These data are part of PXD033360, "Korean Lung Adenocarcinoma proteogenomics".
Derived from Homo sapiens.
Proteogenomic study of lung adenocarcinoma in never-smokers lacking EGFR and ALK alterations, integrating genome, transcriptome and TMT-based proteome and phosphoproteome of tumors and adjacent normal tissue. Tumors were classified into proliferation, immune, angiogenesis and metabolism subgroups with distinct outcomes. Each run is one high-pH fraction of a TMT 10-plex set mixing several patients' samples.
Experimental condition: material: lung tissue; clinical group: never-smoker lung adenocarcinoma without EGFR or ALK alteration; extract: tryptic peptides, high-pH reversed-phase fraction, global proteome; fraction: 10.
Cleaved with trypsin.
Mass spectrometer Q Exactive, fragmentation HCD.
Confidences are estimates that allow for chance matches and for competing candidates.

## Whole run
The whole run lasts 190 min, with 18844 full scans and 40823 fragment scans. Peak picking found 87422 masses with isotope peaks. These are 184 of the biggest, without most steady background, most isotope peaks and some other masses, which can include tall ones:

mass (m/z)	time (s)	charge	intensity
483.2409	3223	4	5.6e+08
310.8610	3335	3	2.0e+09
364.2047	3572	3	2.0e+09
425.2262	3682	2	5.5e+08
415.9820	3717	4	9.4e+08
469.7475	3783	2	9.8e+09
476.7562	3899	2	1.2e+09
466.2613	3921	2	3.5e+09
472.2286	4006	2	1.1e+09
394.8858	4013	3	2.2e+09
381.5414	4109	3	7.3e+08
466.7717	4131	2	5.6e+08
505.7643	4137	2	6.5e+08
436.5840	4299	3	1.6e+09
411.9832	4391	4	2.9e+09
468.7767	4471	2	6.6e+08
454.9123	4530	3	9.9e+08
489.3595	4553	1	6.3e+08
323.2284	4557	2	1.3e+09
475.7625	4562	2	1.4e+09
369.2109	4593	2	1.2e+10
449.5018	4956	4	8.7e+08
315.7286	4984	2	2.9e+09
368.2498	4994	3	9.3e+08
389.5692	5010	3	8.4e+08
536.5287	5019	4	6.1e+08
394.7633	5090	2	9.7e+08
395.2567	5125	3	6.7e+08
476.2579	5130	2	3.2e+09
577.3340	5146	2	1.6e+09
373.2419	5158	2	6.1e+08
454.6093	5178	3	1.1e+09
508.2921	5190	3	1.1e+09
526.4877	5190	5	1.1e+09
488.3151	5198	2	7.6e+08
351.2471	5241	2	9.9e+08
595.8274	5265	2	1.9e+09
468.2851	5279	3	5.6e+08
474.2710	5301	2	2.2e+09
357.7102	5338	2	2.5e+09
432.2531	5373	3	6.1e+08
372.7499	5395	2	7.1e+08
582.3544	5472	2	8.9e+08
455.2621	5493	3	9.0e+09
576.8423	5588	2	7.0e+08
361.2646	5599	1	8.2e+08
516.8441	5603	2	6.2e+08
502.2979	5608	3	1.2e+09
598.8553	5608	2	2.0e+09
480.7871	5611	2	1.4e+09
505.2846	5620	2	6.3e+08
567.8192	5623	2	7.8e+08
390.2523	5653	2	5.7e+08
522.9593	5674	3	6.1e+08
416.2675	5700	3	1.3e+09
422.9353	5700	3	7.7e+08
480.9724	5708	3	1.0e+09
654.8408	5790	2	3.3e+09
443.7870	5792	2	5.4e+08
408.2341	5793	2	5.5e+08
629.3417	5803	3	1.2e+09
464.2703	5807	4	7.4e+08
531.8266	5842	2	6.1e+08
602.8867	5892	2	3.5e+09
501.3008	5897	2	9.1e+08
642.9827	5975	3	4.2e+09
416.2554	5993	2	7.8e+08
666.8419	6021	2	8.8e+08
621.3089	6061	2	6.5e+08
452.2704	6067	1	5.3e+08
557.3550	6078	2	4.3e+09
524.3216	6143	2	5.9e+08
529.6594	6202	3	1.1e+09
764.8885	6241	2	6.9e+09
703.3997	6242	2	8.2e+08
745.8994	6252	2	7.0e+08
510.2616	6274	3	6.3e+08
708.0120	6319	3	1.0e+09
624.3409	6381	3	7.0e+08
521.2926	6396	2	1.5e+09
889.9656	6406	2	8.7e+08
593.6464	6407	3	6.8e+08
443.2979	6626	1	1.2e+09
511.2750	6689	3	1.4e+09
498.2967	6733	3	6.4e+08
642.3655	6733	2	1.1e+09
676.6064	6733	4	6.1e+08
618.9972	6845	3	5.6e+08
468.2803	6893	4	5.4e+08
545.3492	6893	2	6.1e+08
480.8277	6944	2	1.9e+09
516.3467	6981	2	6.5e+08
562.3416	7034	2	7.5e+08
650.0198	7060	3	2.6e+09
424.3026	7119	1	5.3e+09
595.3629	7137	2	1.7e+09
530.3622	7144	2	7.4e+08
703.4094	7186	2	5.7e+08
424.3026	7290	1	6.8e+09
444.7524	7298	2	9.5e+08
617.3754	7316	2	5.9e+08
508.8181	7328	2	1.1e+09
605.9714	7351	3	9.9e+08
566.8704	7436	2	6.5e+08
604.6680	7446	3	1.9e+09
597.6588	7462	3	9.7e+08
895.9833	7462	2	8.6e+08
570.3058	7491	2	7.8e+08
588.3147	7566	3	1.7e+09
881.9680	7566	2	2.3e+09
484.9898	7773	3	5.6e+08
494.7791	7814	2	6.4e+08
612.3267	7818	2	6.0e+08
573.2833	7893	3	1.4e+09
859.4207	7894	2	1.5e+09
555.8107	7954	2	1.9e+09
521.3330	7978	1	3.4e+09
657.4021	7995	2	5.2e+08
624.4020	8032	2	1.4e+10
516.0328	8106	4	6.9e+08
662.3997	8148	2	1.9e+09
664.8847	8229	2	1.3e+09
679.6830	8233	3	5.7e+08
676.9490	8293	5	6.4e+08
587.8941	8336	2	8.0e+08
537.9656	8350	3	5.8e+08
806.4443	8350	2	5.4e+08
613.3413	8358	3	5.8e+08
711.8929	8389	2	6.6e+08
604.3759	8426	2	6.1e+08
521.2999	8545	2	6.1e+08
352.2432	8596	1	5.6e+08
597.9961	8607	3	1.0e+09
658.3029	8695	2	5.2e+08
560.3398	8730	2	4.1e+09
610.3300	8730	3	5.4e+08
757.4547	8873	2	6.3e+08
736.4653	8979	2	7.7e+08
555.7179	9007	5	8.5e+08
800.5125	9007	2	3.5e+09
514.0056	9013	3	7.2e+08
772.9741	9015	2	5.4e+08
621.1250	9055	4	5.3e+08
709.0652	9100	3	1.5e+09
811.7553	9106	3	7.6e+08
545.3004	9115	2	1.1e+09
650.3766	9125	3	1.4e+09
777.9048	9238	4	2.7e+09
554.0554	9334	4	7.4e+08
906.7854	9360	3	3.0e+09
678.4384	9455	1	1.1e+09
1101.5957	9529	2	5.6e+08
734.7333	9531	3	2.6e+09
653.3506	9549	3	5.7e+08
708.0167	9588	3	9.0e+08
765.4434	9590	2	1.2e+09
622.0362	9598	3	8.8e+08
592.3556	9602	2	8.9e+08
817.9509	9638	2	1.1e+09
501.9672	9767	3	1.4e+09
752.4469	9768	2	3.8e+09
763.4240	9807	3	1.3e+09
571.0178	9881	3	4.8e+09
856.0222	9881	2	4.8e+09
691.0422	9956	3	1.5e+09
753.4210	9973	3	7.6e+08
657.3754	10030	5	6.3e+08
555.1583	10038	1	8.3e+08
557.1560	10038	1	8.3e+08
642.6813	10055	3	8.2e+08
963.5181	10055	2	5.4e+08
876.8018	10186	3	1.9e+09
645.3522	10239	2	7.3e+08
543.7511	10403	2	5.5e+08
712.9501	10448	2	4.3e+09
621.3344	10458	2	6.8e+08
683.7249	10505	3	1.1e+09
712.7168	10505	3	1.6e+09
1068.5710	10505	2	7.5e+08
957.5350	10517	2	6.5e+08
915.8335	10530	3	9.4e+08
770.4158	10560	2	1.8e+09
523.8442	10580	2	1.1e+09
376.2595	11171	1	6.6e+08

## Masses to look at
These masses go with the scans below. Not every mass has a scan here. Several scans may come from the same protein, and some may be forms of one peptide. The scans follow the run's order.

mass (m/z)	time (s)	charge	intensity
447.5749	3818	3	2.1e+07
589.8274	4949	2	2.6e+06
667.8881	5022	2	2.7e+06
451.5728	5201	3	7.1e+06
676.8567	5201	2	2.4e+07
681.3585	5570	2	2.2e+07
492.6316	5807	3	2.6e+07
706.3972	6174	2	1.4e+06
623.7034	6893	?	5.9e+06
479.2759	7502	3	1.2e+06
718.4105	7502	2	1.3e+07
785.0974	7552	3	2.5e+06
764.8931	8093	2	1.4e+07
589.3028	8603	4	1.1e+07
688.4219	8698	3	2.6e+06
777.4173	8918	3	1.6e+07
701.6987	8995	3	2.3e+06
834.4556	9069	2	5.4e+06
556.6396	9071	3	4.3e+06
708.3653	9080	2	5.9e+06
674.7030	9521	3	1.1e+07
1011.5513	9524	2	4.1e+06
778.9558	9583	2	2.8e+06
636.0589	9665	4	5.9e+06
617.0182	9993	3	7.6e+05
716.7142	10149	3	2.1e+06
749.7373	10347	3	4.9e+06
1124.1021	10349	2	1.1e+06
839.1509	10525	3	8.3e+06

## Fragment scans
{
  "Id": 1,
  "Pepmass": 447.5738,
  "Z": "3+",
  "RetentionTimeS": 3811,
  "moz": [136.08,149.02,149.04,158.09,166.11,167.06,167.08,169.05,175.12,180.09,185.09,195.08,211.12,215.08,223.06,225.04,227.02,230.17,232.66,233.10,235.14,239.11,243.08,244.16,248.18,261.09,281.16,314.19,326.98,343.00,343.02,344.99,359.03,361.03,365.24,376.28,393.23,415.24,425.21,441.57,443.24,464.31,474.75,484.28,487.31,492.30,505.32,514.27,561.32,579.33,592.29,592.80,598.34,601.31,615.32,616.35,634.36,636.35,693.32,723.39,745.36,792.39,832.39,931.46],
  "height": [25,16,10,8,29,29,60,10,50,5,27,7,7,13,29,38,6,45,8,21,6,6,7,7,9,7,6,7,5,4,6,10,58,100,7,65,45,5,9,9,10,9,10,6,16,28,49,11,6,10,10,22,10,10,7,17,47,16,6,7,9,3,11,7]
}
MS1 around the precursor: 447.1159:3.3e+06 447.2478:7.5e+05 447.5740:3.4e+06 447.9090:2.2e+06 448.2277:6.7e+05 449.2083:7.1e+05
Candidate peptides:
1. [TMT6plex]-YVSGSSAERR (99%)
Protein: Rhomboid domain-containing protein 2 (RHBDD2, Q6NTF9)
Fragment ions: 175.12 y1; 393.23 b1; 230.17 whole tag; 166.11 y2(2+); 492.30 b2; 136.08 imm Y; 636.35 b4; 832.39 y8-NH3; 514.27 y4-NH3; 601.31 y5-NH3; 443.24 y3-NH3; 474.75 y9(2+); 579.33 b3; 464.31 a2; 745.36 y7-NH3; 441.57 prec-H2O(3+); 425.21 y8(2+); 158.09 y1-NH3; 931.46 y9-NH3; 723.39 b5; 365.24 a1; 314.19 y2-NH3; 561.32 b3-H2O

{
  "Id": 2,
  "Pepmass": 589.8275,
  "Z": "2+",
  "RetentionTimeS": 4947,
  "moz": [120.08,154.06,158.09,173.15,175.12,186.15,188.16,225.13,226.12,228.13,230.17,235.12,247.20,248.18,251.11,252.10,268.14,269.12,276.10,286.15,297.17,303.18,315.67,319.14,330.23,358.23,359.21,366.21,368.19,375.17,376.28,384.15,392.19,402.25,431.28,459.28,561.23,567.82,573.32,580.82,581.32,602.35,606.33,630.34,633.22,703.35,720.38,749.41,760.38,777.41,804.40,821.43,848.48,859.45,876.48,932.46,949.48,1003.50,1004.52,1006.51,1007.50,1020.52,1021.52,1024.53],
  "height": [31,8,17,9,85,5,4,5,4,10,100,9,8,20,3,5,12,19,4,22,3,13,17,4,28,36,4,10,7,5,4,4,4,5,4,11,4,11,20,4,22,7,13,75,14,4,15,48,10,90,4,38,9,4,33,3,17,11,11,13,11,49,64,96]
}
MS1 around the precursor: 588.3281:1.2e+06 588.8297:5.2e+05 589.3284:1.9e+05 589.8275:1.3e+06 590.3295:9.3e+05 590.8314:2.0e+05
Candidate peptides:
1. [TMT6plex]-QTNGFVQR (99%)
Protein: Methionine--tRNA ligase, mitochondrial (MARS2, Q96GW9)
Fragment ions: 230.17 whole tag; 777.41 b5; 175.12 y1; 630.34 b4; 749.41 a5; 821.43 y7; 358.23 b1; 876.48 b6; 120.08 imm F; 330.23 a1; 581.32 prec-NH3(2+); 286.15 y2-NH3; 573.32 b3; 158.09 y1-NH3; 720.38 y6; 606.33 y5; 303.18 y2; 459.28 b2; 228.13 int. VQ; 760.38 b5-NH3; 848.48 a6; 602.35 a4; 402.25 y3; 804.40 y7-NH3; 703.35 y6-NH3; 580.82 prec-H2O(2+); 431.28 a2; 859.45 b6-NH3; 319.14 int. NGF

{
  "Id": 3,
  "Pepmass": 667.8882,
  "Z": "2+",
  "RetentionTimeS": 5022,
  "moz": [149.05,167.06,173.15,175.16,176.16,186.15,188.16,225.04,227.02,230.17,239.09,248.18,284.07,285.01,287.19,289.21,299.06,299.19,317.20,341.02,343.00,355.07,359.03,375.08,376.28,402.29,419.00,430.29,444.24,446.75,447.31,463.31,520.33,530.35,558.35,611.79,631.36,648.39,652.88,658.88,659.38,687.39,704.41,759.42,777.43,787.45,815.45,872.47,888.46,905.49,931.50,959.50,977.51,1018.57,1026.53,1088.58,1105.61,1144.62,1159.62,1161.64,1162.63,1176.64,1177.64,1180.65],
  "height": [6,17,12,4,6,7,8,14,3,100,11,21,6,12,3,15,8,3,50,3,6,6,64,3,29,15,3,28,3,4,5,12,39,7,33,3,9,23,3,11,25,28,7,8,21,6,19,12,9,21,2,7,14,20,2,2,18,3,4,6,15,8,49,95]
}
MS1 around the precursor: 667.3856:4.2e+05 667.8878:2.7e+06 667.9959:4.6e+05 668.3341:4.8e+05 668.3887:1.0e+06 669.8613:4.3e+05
Candidate peptides:
1. [TMT6plex]-SLQEQGSK[TMT6plex] (99%)
Protein: Protein Hook homolog 1 (HOOK1, Q9UJC3)
Fragment ions: 230.17 whole tag; 317.20 b1; 520.33 y3; 558.35 b3; 376.28 y1; 687.39 b4; 430.29 b2; 659.38 prec-NH3(2+); 648.39 y4; 777.43 y5; 905.49 y6; 1018.57 y7; 815.45 b5; 402.29 a2; 289.21 a1; 463.31 y2; 872.47 b6; 658.88 prec-H2O(2+); 888.46 y6-NH3; 631.36 y4-NH3; 759.42 y5-H2O; 530.35 a3; 959.50 b7; 787.45 a5; 444.24 y6-H2O(2+); 931.50 a7

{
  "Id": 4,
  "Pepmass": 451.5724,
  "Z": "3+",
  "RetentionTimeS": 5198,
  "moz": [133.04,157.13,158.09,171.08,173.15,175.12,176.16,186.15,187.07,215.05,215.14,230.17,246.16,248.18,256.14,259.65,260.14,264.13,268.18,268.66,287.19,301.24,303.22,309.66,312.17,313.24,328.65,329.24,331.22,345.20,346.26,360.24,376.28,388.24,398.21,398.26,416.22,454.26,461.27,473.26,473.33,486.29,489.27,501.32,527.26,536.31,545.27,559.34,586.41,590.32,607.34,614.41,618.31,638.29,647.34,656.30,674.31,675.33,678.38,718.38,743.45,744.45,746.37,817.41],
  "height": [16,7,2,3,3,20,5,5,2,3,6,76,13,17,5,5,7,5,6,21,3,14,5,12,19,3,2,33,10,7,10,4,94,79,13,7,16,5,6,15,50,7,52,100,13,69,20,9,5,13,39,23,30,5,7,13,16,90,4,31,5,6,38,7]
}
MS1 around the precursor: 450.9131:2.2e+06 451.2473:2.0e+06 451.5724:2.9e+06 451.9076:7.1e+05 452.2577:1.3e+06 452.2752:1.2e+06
Candidate peptides:
1. [TMT6plex]-VC[Carbamidomethyl]EGAAC[Carbamidomethyl]K[TMT6plex] (99%)
Protein: Complement C5 (C5, P01031)
Fragment ions: 376.28 y1; 675.33 b4; 230.17 whole tag; 536.31 y2; 489.27 b2; 607.34 y3; 746.37 b5; 329.24 b1; 718.38 y5-NH3; 618.31 b3; 268.66 y2(2+); 133.04 imm C(cam); 301.24 a1; 590.32 a3; 647.34 a4; 260.14 y2-NH3(2+); 817.41 b6; 461.27 a2; 678.38 y4; 187.07 int. EG

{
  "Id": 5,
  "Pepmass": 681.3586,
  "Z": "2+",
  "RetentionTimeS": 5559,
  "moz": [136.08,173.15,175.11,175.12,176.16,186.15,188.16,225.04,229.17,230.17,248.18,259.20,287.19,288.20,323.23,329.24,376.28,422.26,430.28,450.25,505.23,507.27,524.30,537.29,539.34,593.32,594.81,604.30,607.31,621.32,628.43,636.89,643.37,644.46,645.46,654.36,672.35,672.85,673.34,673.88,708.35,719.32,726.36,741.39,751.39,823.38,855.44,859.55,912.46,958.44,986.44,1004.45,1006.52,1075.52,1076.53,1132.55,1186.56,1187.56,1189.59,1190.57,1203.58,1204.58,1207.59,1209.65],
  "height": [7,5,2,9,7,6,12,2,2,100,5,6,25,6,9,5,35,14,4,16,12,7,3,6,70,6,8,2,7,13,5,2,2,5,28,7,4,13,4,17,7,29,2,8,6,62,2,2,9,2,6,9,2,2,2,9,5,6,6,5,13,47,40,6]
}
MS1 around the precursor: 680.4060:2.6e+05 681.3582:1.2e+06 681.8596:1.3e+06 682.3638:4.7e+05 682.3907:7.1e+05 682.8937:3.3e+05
Candidate peptides:
1. [TMT6plex]-GYGNSDYK[TMT6plex] (99%)
Protein: Complement C5 (C5, P01031)
Fragment ions: 230.17 whole tag; 539.34 y2; 823.38 b6; 376.28 y1; 287.19 b1; 450.25 b2; 422.26 a2; 621.32 b4; 672.85 prec-NH3(2+); 912.46 y6; 741.39 y4; 654.36 y3; 708.35 b5; 136.08 imm Y; 507.27 b3; 259.20 a1; 593.32 a4; 986.44 b7; 672.35 prec-H2O(2+); 855.44 y5; 1076.53 y7 13C; 958.44 a7; 1075.52 y7

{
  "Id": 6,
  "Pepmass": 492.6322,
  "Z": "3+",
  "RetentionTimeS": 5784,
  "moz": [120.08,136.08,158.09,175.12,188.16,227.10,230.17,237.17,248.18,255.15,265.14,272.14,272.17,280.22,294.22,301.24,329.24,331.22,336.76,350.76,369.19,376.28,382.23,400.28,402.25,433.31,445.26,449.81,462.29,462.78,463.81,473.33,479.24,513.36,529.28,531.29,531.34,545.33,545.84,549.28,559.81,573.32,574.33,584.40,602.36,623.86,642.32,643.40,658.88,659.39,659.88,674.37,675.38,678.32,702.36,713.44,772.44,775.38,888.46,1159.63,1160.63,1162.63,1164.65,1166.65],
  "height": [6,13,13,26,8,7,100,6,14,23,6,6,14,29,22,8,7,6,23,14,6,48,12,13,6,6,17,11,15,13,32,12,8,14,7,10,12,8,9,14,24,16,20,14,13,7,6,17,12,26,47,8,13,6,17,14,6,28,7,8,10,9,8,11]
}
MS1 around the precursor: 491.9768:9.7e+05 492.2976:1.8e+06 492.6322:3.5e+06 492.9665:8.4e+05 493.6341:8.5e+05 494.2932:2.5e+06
Candidate peptides:
1. [TMT6plex]-VALAEAC[Carbamidomethyl]RK[TMT6plex] (85%)
Protein: Tripeptidyl-peptidase 2 (TPP2, P29144)
Fragment ions: 230.17 whole tag; 376.28 y1; 574.33 y8(2+); 713.44 b5; 513.36 b3; 584.40 b4; 400.28 b2; 675.38 y3-NH3; 382.23 y4(2+); 301.24 a1; 329.24 b1

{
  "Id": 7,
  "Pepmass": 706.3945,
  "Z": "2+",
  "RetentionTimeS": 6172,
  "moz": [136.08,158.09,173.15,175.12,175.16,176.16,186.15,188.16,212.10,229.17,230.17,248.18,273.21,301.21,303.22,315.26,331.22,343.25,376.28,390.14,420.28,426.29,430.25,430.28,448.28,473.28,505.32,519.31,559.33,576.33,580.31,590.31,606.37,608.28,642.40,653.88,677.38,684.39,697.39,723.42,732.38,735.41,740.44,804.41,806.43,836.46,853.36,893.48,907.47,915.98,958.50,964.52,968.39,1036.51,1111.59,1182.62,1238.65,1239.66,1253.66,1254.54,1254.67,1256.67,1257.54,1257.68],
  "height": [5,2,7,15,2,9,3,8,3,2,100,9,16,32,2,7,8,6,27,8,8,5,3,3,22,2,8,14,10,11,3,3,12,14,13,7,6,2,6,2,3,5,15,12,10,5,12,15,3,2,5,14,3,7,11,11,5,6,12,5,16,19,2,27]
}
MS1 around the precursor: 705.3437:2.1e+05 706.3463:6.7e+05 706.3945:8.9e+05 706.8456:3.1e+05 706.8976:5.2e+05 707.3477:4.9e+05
Candidate peptides:
1. [TMT6plex]-AFAGTETEK[TMT6plex] (99%)
Protein: CDK5 regulatory subunit-associated protein 2 (CDK5RAP2, Q96SN8)
Fragment ions: 230.17 whole tag; 301.21 b1; 376.28 y1; 448.28 b2; 273.21 a1; 893.48 y6; 964.52 y7; 519.31 b3; 606.37 y3; 576.33 b4; 1111.59 y8; 806.43 b6; 420.28 a2; 505.32 y2; 1036.51 b8; 677.38 b5; 697.39 prec-H2O(2+); 735.41 y4; 836.46 y5; 907.47 b7

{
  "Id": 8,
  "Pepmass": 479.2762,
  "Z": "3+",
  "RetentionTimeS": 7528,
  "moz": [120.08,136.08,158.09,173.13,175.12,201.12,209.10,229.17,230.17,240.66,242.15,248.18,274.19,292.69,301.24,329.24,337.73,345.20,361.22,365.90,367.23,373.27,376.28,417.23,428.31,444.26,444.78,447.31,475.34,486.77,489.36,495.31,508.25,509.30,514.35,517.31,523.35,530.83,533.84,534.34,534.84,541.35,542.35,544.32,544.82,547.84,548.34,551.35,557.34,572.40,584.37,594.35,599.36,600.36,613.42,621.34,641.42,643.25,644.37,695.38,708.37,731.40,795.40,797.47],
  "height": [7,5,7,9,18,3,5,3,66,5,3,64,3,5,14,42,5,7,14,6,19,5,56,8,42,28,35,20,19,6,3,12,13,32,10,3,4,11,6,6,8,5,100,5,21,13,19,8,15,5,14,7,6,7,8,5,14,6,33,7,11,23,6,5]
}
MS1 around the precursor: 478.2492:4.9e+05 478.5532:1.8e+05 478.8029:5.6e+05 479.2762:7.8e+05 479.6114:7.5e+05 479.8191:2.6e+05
Candidate peptides:
1. [TMT6plex]-VVNVSSIM[Oxidation]SVR (99%)
Protein: Carbonyl reductase [NADPH] 1 (CBR1, P16152)
Fragment ions: 542.35 b3; 230.17 whole tag; 428.31 b2; 329.24 b1; 644.37 y6-CH4SO; 444.26 y4-CH4SO; 731.40 y7-CH4SO; 175.12 y1; 557.34 y5-CH4SO; 301.24 a1; 641.42 b4; 361.22 y3; 508.25 y4; 708.37 y6; 514.35 a3; 613.42 a4; 158.09 y1-NH3; 795.40 y7; 621.34 y5; 797.47 b6-H2O; 274.19 y2

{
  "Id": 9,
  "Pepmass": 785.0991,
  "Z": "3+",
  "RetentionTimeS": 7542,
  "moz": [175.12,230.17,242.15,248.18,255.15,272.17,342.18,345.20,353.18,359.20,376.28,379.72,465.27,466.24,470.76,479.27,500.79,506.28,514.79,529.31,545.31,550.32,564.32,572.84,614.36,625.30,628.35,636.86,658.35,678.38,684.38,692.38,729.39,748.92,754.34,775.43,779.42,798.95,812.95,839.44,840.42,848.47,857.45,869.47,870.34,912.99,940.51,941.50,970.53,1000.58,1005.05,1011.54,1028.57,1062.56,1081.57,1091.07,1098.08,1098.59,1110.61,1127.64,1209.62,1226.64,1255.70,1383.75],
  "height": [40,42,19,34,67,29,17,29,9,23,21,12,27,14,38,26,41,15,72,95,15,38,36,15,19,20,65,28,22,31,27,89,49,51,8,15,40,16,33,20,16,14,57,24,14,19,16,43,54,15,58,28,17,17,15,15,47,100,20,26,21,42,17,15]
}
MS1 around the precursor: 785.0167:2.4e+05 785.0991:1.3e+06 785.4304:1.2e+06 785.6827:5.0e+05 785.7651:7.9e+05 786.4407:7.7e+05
Candidate peptides:
1. [TMT6plex]-DVTRGQAAVQQLQAEGLSPR (99%)
Protein: Carbonyl reductase [NADPH] 1 (CBR1, P16152)
Fragment ions: 1098.59 y10; 529.31 y5; 692.38 b11(2+); 514.79 b8(2+); 255.15 y2-NH3; 628.35 b10(2+); 1005.05 y19(2+); 857.45 y8; 970.53 y9; 748.92 b12(2+); 729.39 y7; 941.50 b16(2+); 230.17 whole tag; 1226.64 y11; 175.12 y1; 779.42 prec-NH3(3+); 470.76 b7-NH3(2+); 564.32 b9(2+); 812.95 b13(2+); 345.20 b1; 272.17 y2; 1011.54 b8-NH3; 684.38 b4-NH3; 479.27 b7(2+); 1127.64 b9; 869.47 b6-NH3; 359.20 y3; 658.35 y6; 1209.62 y11-NH3; 839.44 y8-H2O; 1110.61 b9-NH3; 912.99 b15(2+); 242.15 int. QL; 1028.57 b8; 342.18 y3-NH3; 1255.70 b10; 940.51 b7-NH3; 840.42 y8-NH3; 545.31 b3; 1081.57 y10-NH3; 1000.58 a8; 506.28 b8-NH3(2+); 1383.75 b11; 848.47 b14(2+); 379.72 b5(2+)

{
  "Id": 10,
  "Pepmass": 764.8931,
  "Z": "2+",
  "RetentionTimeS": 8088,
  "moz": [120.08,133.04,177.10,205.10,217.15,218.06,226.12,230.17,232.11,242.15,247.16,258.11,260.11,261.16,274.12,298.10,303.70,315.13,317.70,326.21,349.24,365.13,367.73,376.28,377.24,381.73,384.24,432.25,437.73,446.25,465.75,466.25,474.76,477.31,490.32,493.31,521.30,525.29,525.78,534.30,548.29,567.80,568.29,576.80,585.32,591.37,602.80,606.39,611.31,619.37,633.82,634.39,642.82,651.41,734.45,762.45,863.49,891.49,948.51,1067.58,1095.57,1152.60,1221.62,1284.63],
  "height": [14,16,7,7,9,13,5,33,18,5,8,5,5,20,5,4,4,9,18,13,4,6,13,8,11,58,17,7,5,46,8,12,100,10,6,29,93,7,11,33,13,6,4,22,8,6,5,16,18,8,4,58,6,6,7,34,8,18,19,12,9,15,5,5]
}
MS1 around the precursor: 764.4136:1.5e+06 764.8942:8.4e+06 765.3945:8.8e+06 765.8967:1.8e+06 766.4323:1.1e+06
Candidate peptides:
1. [TMT6plex]-PGHLQEGFGC[Carbamidomethyl]VV (99%)
Protein: SERPINE1 mRNA-binding protein 1 (SERBP1, Q8NC51)
Fragment ions: 474.76 b7(2+); 521.30 b3; 634.39 b4; 446.25 b6(2+); 762.45 b5; 230.17 whole tag; 493.31 a3; 576.80 b9(2+); 948.51 b7; 232.11 int. C[Carbamidomethyl]V-CO; 891.49 b6; 384.24 b2; 606.39 a4; 133.04 imm C(cam); 1152.60 b9; 120.08 imm F; 548.29 b8(2+); 218.06 int. GC[Carbamidomethyl]; 1067.58 a8; 466.25 b7-NH3(2+); 315.13 int. QEG; 1095.57 b8; 217.15 y2; 863.49 a6; 465.75 b7-H2O(2+); 734.45 a5; 177.10 int. GF-CO; 205.10 int. GF; 567.80 b9-H2O(2+); 365.13 int. FGC[Carbamidomethyl]; 242.15 int. LQ; 258.11 int. QE; 260.11 int. C[Carbamidomethyl]V; 437.73 b6-NH3(2+); 568.29 b9-NH3(2+)

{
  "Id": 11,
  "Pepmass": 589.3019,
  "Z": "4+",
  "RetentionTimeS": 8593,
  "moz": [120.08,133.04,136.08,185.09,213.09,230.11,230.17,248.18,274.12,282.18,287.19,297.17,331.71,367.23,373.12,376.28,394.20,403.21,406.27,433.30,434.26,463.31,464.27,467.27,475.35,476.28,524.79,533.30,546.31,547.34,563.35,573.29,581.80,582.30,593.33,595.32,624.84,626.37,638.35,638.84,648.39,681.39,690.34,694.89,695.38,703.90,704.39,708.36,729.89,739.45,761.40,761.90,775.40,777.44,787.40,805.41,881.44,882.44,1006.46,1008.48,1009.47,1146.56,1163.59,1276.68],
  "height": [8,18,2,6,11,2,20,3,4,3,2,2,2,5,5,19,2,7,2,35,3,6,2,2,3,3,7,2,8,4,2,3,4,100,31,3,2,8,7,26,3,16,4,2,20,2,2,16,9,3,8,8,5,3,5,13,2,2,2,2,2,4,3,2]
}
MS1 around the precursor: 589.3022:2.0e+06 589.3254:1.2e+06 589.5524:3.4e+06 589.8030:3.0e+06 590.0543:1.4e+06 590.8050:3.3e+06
Candidate peptides:
1. [TMT6plex]-GFLTERDDILC[Carbamidomethyl]PDC[Carbamidomethyl]GK[TMT6plex] (99%)
Protein: Four and a half LIM domains protein 2 (FHL2, Q14192)
Fragment ions: 582.30 b8(2+); 433.30 y2; 593.33 y3; 638.84 b9(2+); 695.38 b10(2+); 230.17 whole tag; 376.28 y1; 133.04 imm C(cam); 708.36 y4; 805.41 y5; 213.09 int. PD; 120.08 imm F; 403.21 y5(2+); 524.79 b7(2+); 185.09 int. PD-CO; 787.40 y5-H2O; 775.40 b11(2+); 373.12 int. C[Carbamidomethyl]PD; 1146.56 b8-NH3; 547.34 b3; 690.34 y4-H2O; 434.26 b2; 648.39 b4; 777.44 b5; 1163.59 b8; 573.29 b8-H2O(2+); 297.17 y3(2+); 287.19 b1; 394.20 y5-H2O(2+); 467.27 b6(2+); 881.44 b13(2+); 406.27 a2; 1276.68 b9

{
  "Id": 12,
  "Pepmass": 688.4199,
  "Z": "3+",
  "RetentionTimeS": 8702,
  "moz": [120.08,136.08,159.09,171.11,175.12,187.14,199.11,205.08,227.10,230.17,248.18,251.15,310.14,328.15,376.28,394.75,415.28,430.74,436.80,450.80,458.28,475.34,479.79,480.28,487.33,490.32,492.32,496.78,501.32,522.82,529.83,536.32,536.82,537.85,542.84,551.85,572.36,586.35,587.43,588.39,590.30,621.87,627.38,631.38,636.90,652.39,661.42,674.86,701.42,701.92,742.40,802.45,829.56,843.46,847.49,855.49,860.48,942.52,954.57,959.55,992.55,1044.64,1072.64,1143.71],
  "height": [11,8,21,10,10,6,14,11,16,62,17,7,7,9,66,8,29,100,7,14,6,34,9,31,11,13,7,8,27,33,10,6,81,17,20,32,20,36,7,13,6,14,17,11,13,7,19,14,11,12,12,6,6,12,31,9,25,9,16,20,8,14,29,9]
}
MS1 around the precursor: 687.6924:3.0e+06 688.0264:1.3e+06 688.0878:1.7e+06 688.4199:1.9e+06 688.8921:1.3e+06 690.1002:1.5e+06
Candidate peptides:
1. [TMT6plex]-K[TMT6plex]EQDIYTHLVK[TMT6plex] at M+2 (95%)
Protein: CDK5 regulatory subunit-associated protein 2 (CDK5RAP2, Q96SN8)
Fragment ions: 536.82 b5(2+); 376.28 y1; 230.17 whole tag; 475.34 y2; 551.85 y7(2+); 480.28 b4(2+); 1072.64 b5; 959.55 b4; 542.84 y7-H2O(2+); 1044.64 a5; 942.52 b4-NH3; 136.08 imm Y; 587.43 b1

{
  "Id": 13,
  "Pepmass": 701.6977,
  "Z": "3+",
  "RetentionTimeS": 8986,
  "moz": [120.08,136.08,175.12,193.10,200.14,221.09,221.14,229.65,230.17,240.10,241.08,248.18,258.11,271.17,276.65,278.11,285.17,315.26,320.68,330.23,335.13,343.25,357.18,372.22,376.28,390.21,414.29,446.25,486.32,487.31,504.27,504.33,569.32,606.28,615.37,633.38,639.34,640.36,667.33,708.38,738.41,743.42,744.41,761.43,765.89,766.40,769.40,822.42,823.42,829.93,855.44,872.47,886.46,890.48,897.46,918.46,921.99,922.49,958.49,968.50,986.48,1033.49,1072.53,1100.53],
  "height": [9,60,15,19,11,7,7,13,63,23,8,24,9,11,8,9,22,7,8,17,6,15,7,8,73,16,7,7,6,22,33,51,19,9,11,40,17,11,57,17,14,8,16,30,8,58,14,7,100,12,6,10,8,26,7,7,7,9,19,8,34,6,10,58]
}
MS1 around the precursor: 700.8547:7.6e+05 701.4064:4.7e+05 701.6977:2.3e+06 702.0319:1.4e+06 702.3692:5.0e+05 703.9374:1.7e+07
Candidate peptides: none found

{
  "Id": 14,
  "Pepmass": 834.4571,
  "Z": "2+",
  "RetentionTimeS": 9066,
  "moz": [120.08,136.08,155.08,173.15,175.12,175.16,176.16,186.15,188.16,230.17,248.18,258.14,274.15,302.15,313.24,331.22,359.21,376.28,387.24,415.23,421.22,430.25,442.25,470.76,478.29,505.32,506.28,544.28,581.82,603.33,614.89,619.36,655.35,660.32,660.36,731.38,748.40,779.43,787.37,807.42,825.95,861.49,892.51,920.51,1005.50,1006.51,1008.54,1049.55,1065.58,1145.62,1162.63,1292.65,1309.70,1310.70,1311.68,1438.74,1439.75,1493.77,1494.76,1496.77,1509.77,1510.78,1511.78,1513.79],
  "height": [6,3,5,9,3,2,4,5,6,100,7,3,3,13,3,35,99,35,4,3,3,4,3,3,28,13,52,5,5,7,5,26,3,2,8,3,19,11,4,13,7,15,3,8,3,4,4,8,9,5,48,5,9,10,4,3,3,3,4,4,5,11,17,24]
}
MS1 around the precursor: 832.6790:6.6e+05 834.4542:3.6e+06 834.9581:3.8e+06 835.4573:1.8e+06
Candidate peptides:
1. [TMT6plex]-EFPGFLENQ[Deamidated]K[TMT6plex] (99%)
Protein: Protein S100-A10 (S100A10, P60903)
Fragment ions: 230.17 whole tag; 359.21 b1; 506.28 b2; 1162.63 y8; 376.28 y1; 331.22 a1; 478.29 a2; 619.36 y3; 748.40 y4; 861.49 y5; 807.42 b5; 302.15 int. FPG; 505.32 y2; 779.43 a5; 1310.70 y9 13C; 1309.70 y9; 1065.58 y7; 920.51 b6; 1049.55 b7; 660.36 b4; 603.33 b3; 825.95 prec-NH3(2+); 120.08 imm F; 1292.65 b9; 155.08 int. PG; 581.82 y8(2+); 544.28 int. PGFLE; 892.51 a6; 415.23 int. PGFL; 655.35 y9(2+); 731.38 y4-NH3

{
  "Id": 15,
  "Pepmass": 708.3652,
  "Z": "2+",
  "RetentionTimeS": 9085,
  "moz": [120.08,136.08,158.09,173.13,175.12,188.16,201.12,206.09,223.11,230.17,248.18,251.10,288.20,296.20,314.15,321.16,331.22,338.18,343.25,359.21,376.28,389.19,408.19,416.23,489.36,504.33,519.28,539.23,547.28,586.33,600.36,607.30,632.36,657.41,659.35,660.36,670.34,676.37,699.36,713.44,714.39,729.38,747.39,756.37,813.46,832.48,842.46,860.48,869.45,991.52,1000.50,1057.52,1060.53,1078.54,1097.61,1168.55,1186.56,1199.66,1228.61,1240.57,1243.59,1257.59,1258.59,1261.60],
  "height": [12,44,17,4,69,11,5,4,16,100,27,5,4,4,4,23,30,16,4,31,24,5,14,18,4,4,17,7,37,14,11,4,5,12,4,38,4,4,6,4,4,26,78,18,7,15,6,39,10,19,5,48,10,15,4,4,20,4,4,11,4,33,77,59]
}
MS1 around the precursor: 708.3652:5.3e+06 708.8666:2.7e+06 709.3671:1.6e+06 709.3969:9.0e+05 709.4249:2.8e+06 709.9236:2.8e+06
Candidate peptides:
1. [TMT6plex]-EGMLSIMSYR (99%)
Protein: Complement C5 (C5, P01031)
Fragment ions: 230.17 whole tag; 747.39 b5; 175.12 y1; 1057.52 y9; 136.08 imm Y; 860.48 b6; 660.36 b4; 547.28 b3; 359.21 b1; 331.22 a1; 729.38 b5-H2O; 321.16 y2-NH3; 991.52 b7; 416.23 b2; 756.37 y6; 158.09 y1-NH3; 519.28 a3; 223.11 int. SY-CO; 338.18 y2; 832.48 a6; 1078.54 b8; 408.19 y3-NH3; 1060.53 b8-H2O; 869.45 y7; 539.23 y4-NH3; 699.36 prec-H2O(2+); 842.46 b6-H2O; 1000.50 y8; 251.10 int. SY; 201.12 int. LS; 632.36 a4; 389.19 int. GMLS; 173.13 int. LS-CO

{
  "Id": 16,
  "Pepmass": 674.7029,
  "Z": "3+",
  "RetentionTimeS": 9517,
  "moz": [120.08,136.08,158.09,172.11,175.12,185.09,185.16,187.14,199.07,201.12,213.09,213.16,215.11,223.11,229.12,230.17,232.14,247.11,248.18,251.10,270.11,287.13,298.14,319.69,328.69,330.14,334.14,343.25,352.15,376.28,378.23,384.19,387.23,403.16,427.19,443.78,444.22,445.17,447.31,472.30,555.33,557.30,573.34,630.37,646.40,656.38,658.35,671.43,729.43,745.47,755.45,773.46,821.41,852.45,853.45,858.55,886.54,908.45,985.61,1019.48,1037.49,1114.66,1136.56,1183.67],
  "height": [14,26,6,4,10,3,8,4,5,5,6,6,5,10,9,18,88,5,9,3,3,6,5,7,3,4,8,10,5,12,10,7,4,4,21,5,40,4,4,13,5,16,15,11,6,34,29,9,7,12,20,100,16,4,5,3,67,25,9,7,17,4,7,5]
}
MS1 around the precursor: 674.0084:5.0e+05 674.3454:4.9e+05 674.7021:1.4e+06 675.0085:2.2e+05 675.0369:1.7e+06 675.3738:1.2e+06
Candidate peptides:
1. [TMT6plex]-LETTVLVESYTLPDGR (99%)
Protein: Actin-related protein 2 (ACTR2, P61160)
Fragment ions: 773.46 b5; 232.14 y2; 886.54 b6; 444.22 y4; 656.38 b4-H2O; 658.35 y6; 136.08 imm Y; 908.45 y8; 427.19 y4-NH3; 755.45 b5-H2O; 230.17 whole tag; 1037.49 y9; 557.30 y5; 821.41 y7; 573.34 b3; 472.30 b2; 745.47 a5; 175.12 y1; 223.11 int. SY-CO; 343.25 b1; 985.61 b7; 229.12 int. VE; 185.16 int. VL-CO; 334.14 int. SYT-H2O; 1019.48 y9-H2O; 1136.56 y10; 213.09 int. PD; 158.09 y1-NH3; 213.16 int. VL; 201.12 int. TV; 215.11 y2-NH3; 352.15 int. SYT; 555.33 b3-H2O; 1183.67 b9-H2O; 1114.66 b8; 330.14 y3-NH3; 858.55 a6; 185.09 int. PD-CO; 251.10 int. SY; 270.11 int. PDG

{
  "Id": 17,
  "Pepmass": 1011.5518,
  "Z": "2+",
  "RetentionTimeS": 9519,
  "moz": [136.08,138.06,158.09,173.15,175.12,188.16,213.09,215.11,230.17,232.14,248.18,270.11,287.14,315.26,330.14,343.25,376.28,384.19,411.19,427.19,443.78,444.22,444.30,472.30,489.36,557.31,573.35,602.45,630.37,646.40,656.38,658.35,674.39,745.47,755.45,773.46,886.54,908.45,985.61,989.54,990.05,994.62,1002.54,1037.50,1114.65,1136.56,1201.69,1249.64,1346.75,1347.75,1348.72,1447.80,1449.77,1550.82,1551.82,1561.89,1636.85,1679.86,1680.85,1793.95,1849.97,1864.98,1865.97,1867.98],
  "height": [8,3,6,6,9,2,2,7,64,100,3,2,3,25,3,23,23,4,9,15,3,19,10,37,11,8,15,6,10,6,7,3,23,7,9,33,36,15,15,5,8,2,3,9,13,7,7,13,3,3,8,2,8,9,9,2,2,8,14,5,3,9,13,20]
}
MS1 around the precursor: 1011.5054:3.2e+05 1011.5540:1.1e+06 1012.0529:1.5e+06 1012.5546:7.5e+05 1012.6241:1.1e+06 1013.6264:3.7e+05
Same neutral mass as scan 16, in a different charge state and at about the same time. Recurring here: scan 16's y1, y2, y4, y5, y6, y8, y9 and y10.
Candidate peptides:
1. [TMT6plex]-LETTVLVESYTLPDGR (99%)
Protein: Actin-related protein 2 (ACTR2, P61160)
Fragment ions: 232.14 y2; 230.17 whole tag; 472.30 b2; 886.54 b6; 773.46 b5; 315.26 a1; 343.25 b1; 674.39 b4; 444.22 y4; 985.61 b7; 427.19 y4-NH3; 908.45 y8; 573.35 b3; 1680.85 y15 13C; 1249.64 y11; 1114.65 b8; 444.30 a2; 1551.82 y14 13C; 755.45 b5-H2O; 1037.50 y9; 175.12 y1; 1550.82 y14; 136.08 imm Y; 1348.72 y12; 1679.86 y15; 557.31 y5; 1449.77 y13; 1136.56 y10; 1201.69 b9; 656.38 b4-H2O; 215.11 y2-NH3; 745.47 a5; 646.40 a4; 158.09 y1-NH3; 1002.54 prec-H2O(2+); 330.14 y3-NH3; 1347.75 b10-H2O 13C; 1346.75 b10-H2O; 658.35 y6; 213.09 int. PD; 270.11 int. PDG; 1447.80 b11-H2O

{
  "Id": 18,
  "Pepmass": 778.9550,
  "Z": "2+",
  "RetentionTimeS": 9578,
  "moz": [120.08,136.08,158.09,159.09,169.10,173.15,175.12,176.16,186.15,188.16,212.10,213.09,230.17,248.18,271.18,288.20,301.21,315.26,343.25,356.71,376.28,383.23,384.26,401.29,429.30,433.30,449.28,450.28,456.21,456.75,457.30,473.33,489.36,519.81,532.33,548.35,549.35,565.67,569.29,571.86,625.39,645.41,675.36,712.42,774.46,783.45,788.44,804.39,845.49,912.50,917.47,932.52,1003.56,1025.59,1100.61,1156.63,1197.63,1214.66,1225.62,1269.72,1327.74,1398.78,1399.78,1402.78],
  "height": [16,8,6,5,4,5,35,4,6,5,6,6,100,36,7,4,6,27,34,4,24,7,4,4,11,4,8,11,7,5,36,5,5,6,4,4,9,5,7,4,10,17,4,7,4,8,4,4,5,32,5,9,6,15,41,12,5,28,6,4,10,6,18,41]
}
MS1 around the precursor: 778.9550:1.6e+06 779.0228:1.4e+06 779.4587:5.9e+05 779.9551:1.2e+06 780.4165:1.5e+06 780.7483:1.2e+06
Candidate peptides:
1. [TMT6plex]-LNPASAEIMLLR (99%)
Protein: Protein Hook homolog 1 (HOOK1, Q9UJC3)
Fragment ions: 230.17 whole tag; 1100.61 y10; 457.30 b2; 175.12 y1; 343.25 b1; 912.50 b7; 1214.66 y11; 315.26 a1; 645.41 y5; 1025.59 b8; 1156.63 b9; 429.30 a2; 625.39 b4; 932.52 y8; 783.45 b6; 456.21 int. PASAE; 712.42 b5; 569.29 int. PASAEI; 271.18 y2-NH3; 1003.56 y9; 212.10 int. NP; 158.09 y1-NH3; 845.49 y7; 1197.63 y11-NH3; 774.46 y6; 532.33 y4; 384.26 y3-NH3; 288.20 y2; 1269.72 b10; 169.10 int. PA; 401.29 y3

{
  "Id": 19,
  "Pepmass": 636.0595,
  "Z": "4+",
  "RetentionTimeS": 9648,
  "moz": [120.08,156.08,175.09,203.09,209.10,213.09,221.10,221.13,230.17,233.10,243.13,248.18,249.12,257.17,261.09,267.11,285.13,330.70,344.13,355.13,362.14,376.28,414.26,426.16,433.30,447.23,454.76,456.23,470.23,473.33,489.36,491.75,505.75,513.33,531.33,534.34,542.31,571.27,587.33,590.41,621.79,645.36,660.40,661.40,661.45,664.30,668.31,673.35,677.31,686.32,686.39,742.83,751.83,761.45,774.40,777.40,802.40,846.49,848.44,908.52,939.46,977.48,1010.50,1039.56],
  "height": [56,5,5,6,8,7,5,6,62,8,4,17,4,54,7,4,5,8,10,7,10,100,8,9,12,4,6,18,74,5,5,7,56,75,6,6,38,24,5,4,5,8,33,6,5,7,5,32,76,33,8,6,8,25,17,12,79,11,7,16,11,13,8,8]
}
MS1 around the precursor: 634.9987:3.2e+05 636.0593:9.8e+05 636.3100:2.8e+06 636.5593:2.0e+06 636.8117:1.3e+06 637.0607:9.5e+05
Candidate peptides:
1. [TMT6plex]-PSQMEHAMETMMFTFHK[TMT6plex] (99%)
Protein: Protein S100-A10 (S100A10, P60903)
Fragment ions: 376.28 y1; 802.40 b5; 677.31 b10-H2O(2+); 513.33 y2; 470.23 b6(2+); 230.17 whole tag; 505.75 b7(2+); 120.08 imm F; 257.17 y2(2+); 542.31 b3; 686.32 b10(2+); 660.40 y3; 673.35 b4; 761.45 y4; 571.27 b8(2+); 774.40 a5; 908.52 y5; 939.46 b6; 344.13 int. MET-H2O; 362.14 int. MET; 209.10 int. HA; 1010.50 b7; 751.83 b11(2+); 330.70 y3(2+); 1039.56 y6; 233.10 int. TM; 414.26 b2; 645.36 a4; 261.09 int. ME; 742.83 b11-H2O(2+); 203.09 int. AM; 221.13 int. FT-CO; 454.76 y5(2+); 285.13 int. FH; 175.09 int. AM-CO; 249.12 int. FT; 267.11 int. EH

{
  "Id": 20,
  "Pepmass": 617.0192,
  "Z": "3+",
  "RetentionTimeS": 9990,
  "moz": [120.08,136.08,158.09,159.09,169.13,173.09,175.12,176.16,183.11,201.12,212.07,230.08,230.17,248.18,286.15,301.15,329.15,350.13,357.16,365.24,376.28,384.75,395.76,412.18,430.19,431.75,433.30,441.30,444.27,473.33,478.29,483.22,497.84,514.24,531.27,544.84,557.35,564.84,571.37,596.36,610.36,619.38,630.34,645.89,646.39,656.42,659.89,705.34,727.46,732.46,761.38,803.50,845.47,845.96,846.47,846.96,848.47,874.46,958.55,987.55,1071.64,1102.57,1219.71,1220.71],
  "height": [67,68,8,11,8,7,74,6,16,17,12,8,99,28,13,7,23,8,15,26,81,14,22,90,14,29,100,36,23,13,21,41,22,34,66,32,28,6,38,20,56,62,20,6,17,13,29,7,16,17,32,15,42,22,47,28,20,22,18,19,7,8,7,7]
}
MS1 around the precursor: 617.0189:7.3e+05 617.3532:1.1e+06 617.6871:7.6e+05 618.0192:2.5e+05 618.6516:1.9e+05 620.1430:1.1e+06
Candidate peptides:
1. [TMT6plex]-FTLRDLLMVPMQR (99%)
Protein: Proto-oncogene vav (VAV1, P15498)
Fragment ions: 230.17 whole tag; 175.12 y1; 120.08 imm F; 531.27 y4; 610.36 b8(2+); 845.47 b5-NH3; 514.24 y4-NH3; 544.84 b7(2+); 761.38 y6; 659.89 b9(2+); 431.75 b5(2+); 874.46 y7; 478.29 b2; 630.34 y5; 987.55 y8; 958.55 b6-NH3; 357.16 int. PMQ; 286.15 y2-NH3; 1102.57 y9; 158.09 y1-NH3; 1071.64 b7-NH3; 1220.71 b8 13C; 1219.71 b8

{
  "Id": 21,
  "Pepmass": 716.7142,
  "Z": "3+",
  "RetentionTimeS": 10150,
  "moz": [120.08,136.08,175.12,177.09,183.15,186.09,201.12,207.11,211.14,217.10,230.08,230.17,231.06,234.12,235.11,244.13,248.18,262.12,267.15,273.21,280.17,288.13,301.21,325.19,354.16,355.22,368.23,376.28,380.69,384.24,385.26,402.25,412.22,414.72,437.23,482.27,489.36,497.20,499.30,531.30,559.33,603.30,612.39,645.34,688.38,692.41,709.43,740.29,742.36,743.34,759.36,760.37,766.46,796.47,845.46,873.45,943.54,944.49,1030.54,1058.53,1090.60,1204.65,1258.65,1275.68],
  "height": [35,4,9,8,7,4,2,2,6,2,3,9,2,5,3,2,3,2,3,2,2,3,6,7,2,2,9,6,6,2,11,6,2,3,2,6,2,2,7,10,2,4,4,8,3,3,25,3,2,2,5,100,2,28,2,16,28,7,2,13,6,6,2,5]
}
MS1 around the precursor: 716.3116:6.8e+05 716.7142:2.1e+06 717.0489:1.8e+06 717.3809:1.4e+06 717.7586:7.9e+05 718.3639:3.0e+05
Candidate peptides:
1. [TMT6plex]-ATENDIANFFSPLNPIR (99%)
Protein: Heterogeneous nuclear ribonucleoprotein H3 (HNRNPH3, P31942)
Fragment ions: 760.37 b5; 120.08 imm F; 796.47 y7; 943.54 y8; 709.43 y6; 873.45 b6; 1058.53 b8; 385.26 y3; 531.30 b3; 368.23 y3-NH3; 175.12 y1; 230.17 whole tag; 645.34 b4; 944.49 b7; 183.15 int. PL-CO; 499.30 y4; 325.19 int. PLN; 1204.65 y10; 402.25 b2; 301.21 b1; 482.27 y4-NH3; 1090.60 y9; 211.14 int. PL; 1275.68 y11; 234.12 int. NF-CO; 186.09 int. AN; 612.39 y5; 230.08 int. ND; 235.11 int. FS; 692.41 y6-NH3; 217.10 int. FS-H2O; 1258.65 y11-NH3; 207.11 int. FS-CO; 262.12 int. NF; 412.22 int. SPLN; 355.22 y6(2+); 384.24 b2-H2O; 743.34 b5-NH3; 273.21 a1; 1030.54 a8; 845.46 a6; 742.36 b5-H2O

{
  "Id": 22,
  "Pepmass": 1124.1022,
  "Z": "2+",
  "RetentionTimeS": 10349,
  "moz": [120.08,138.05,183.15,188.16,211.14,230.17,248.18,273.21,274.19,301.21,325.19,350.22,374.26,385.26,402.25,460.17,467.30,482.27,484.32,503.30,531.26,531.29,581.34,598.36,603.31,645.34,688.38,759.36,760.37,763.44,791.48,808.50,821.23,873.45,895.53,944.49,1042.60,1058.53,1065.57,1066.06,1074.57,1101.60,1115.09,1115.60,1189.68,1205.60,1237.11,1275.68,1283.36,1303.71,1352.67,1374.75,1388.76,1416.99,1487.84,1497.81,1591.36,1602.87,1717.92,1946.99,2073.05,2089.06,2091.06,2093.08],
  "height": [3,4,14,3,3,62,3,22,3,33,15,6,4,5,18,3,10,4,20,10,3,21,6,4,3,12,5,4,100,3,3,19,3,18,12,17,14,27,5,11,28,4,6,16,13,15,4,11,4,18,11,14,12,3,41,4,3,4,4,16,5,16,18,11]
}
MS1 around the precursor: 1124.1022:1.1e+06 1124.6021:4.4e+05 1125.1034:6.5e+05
Against scan 21, this peptide measures about 99.07 Da heavier. Recurring here: that scan's b1, b2, b3, b4, b5, b6, b7 and b8. Moved by the same mass: scan 21's y1 to 274.19 (y2 here), y3 to 484.32 (y4 here), y4 to 598.36 (y5 here), y6 to 808.50 (y7 here), y7 to 895.53 (y8 here).
Candidate peptides:
1. [TMT6plex]-ATENDIANFFSPLNPIRV (99%)
Protein: Heterogeneous nuclear ribonucleoprotein H3 (HNRNPH3, P31942)
Fragment ions: 760.37 b5; 230.17 whole tag; 1487.84 y13; 301.21 b1; 1058.53 b8; 273.21 a1; 531.29 b3; 484.32 y4; 808.50 y7; 402.25 b2; 873.45 b6; 1303.71 y11; 944.49 b7; 1115.60 prec-NH3(2+); 1946.99 y17; 1205.60 b9; 325.19 int. PLN; 1042.60 y9; 183.15 int. PL-CO; 1374.75 y12; 1189.68 y10; 895.53 y8; 645.34 b4; 1352.67 b10; 503.30 a3; 467.30 y4-NH3; 581.34 y5-NH3; 1115.09 prec-H2O(2+); 1065.57 b17(2+); 598.36 y5; 1602.87 y14; 374.26 a2; 460.17 int. TEND; 791.48 y7-NH3; 120.08 imm F; 211.14 int. PL; 274.19 y2

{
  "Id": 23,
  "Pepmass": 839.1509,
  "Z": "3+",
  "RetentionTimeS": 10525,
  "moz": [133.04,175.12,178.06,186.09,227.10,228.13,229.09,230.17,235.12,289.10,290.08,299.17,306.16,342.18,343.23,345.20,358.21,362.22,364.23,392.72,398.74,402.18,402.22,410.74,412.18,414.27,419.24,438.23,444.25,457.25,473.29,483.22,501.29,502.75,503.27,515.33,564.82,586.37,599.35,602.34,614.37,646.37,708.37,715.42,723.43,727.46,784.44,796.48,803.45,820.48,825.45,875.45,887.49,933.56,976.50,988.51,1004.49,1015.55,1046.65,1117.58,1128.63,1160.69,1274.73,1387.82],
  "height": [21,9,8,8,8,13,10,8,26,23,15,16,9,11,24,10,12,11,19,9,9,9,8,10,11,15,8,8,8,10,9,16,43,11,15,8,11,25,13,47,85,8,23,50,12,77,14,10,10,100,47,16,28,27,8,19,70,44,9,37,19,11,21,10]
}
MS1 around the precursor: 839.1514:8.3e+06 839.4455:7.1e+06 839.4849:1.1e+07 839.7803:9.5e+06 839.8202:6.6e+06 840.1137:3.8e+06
Candidate peptides:
1. [TMT6plex]-DGVLLC[Carbamidomethyl]QLLNNLLPHAINLR (99%)
Protein: Proto-oncogene vav (VAV1, P15498)
Fragment ions: 820.48 y7; 614.37 b4; 727.46 b5; 1015.55 b7; 501.29 b3; 887.49 b6; 933.56 y8; 235.12 int. PH; 586.37 y5; 289.10 int. C[Carbamidomethyl]Q; 133.04 imm C(cam); 1274.73 y11; 1128.63 b8; 299.17 int. AIN; 228.13 int. LN; 723.43 y6; 362.22 y6(2+); 1160.69 y10; 342.18 int. LNN; 345.20 b1; 410.74 y7(2+); 1387.82 y12; 803.45 y7-NH3; 229.09 int. NN; 473.29 a3; 175.12 y1; 306.16 int. PHA; 1046.65 y9; 402.18 int. LC[Carbamidomethyl]Q; 402.22 b2; 515.33 y4; 230.17 whole tag; 419.24 int. LPHA; 646.37 int. PHAINL

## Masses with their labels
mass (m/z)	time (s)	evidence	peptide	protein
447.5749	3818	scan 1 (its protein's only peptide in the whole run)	[TMT6plex]-YVSGSSAERR	RHBDD2 (rests on one peptide)
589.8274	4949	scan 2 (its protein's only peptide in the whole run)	[TMT6plex]-QTNGFVQR	MARS2 (rests on one peptide)
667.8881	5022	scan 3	[TMT6plex]-SLQEQGSK[TMT6plex]	HOOK1
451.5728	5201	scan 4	[TMT6plex]-VC[Carbamidomethyl]EGAAC[Carbamidomethyl]K[TMT6plex]	C5
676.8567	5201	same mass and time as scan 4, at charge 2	[TMT6plex]-VC[Carbamidomethyl]EGAAC[Carbamidomethyl]K[TMT6plex]	C5
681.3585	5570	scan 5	[TMT6plex]-GYGNSDYK[TMT6plex]	C5
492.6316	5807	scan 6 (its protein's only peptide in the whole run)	[TMT6plex]-VALAEAC[Carbamidomethyl]RK[TMT6plex]	TPP2 (rests on one peptide)
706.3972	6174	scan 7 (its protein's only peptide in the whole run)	[TMT6plex]-AFAGTETEK[TMT6plex]	CDK5RAP2 (rests on one peptide)
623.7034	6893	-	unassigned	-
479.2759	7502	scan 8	[TMT6plex]-VVNVSSIM[Oxidation]SVR	CBR1
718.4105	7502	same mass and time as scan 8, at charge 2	[TMT6plex]-VVNVSSIM[Oxidation]SVR	CBR1
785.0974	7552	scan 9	[TMT6plex]-DVTRGQAAVQQLQAEGLSPR	CBR1
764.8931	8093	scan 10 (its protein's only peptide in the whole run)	[TMT6plex]-PGHLQEGFGC[Carbamidomethyl]VV	SERBP1 (rests on one peptide)
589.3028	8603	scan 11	[TMT6plex]-GFLTERDDILC[Carbamidomethyl]PDC[Carbamidomethyl]GK[TMT6plex]	FHL2
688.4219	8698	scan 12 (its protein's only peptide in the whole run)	[TMT6plex]-K[TMT6plex]EQDIYTHLVK[TMT6plex] at M+2	CDK5RAP2 (rests on one peptide)
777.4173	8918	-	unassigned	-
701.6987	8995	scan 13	unassigned	-
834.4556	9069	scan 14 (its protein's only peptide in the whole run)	[TMT6plex]-EFPGFLENQ[Deamidated]K[TMT6plex]	S100A10 (rests on one peptide)
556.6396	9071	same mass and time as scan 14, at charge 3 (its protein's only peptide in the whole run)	[TMT6plex]-EFPGFLENQ[Deamidated]K[TMT6plex]	S100A10 (rests on one peptide)
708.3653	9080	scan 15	[TMT6plex]-EGMLSIMSYR	C5
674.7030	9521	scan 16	[TMT6plex]-LETTVLVESYTLPDGR	ACTR2
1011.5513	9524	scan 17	[TMT6plex]-LETTVLVESYTLPDGR	ACTR2
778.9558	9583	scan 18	[TMT6plex]-LNPASAEIMLLR	HOOK1
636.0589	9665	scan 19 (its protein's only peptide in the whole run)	[TMT6plex]-PSQMEHAMETMMFTFHK[TMT6plex]	S100A10 (rests on one peptide)
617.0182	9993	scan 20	[TMT6plex]-FTLRDLLMVPMQR	VAV1
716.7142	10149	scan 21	[TMT6plex]-ATENDIANFFSPLNPIR	HNRNPH3
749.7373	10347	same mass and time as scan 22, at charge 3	[TMT6plex]-ATENDIANFFSPLNPIRV	HNRNPH3
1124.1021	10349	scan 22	[TMT6plex]-ATENDIANFFSPLNPIRV	HNRNPH3
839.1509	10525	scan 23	[TMT6plex]-DGVLLC[Carbamidomethyl]QLLNNLLPHAINLR	VAV1

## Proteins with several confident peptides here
- Scans 3 and 18: 2 peptides of Protein Hook homolog 1 (HOOK1, Q9UJC3). These scans cover residues 530-537 and 624-635 of its 728 residues.
- Scans 4, 5 and 15: 3 peptides of Complement C5 (C5, P01031). These scans cover residues 1051-1060, 1393-1400 and 1519-1526 of its 1676 residues.
- Scans 7 and 12: 2 peptides of CDK5 regulatory subunit-associated protein 2 (CDK5RAP2, Q96SN8). These scans cover residues 181-189 and 559-569 of its 1893 residues.
- Scans 8 and 9: 2 peptides of Carbonyl reductase [NADPH] 1 (CBR1, P16152). These scans cover residues 39-58 and 135-145 of its 277 residues.
- Scans 14 and 19: 2 peptides of Protein S100-A10 (S100A10, P60903). These scans cover residues 2-18 and 38-47 of its 97 residues.
- Scans 20 and 23: 2 peptides of Proto-oncogene vav (VAV1, P15498). These scans cover residues 39-58 and 320-332 of its 845 residues.
- Scans 21 and 22: 2 peptides of Heterogeneous nuclear ribonucleoprotein H3 (HNRNPH3, P31942). These scans cover residues 206-223 of its 346 residues.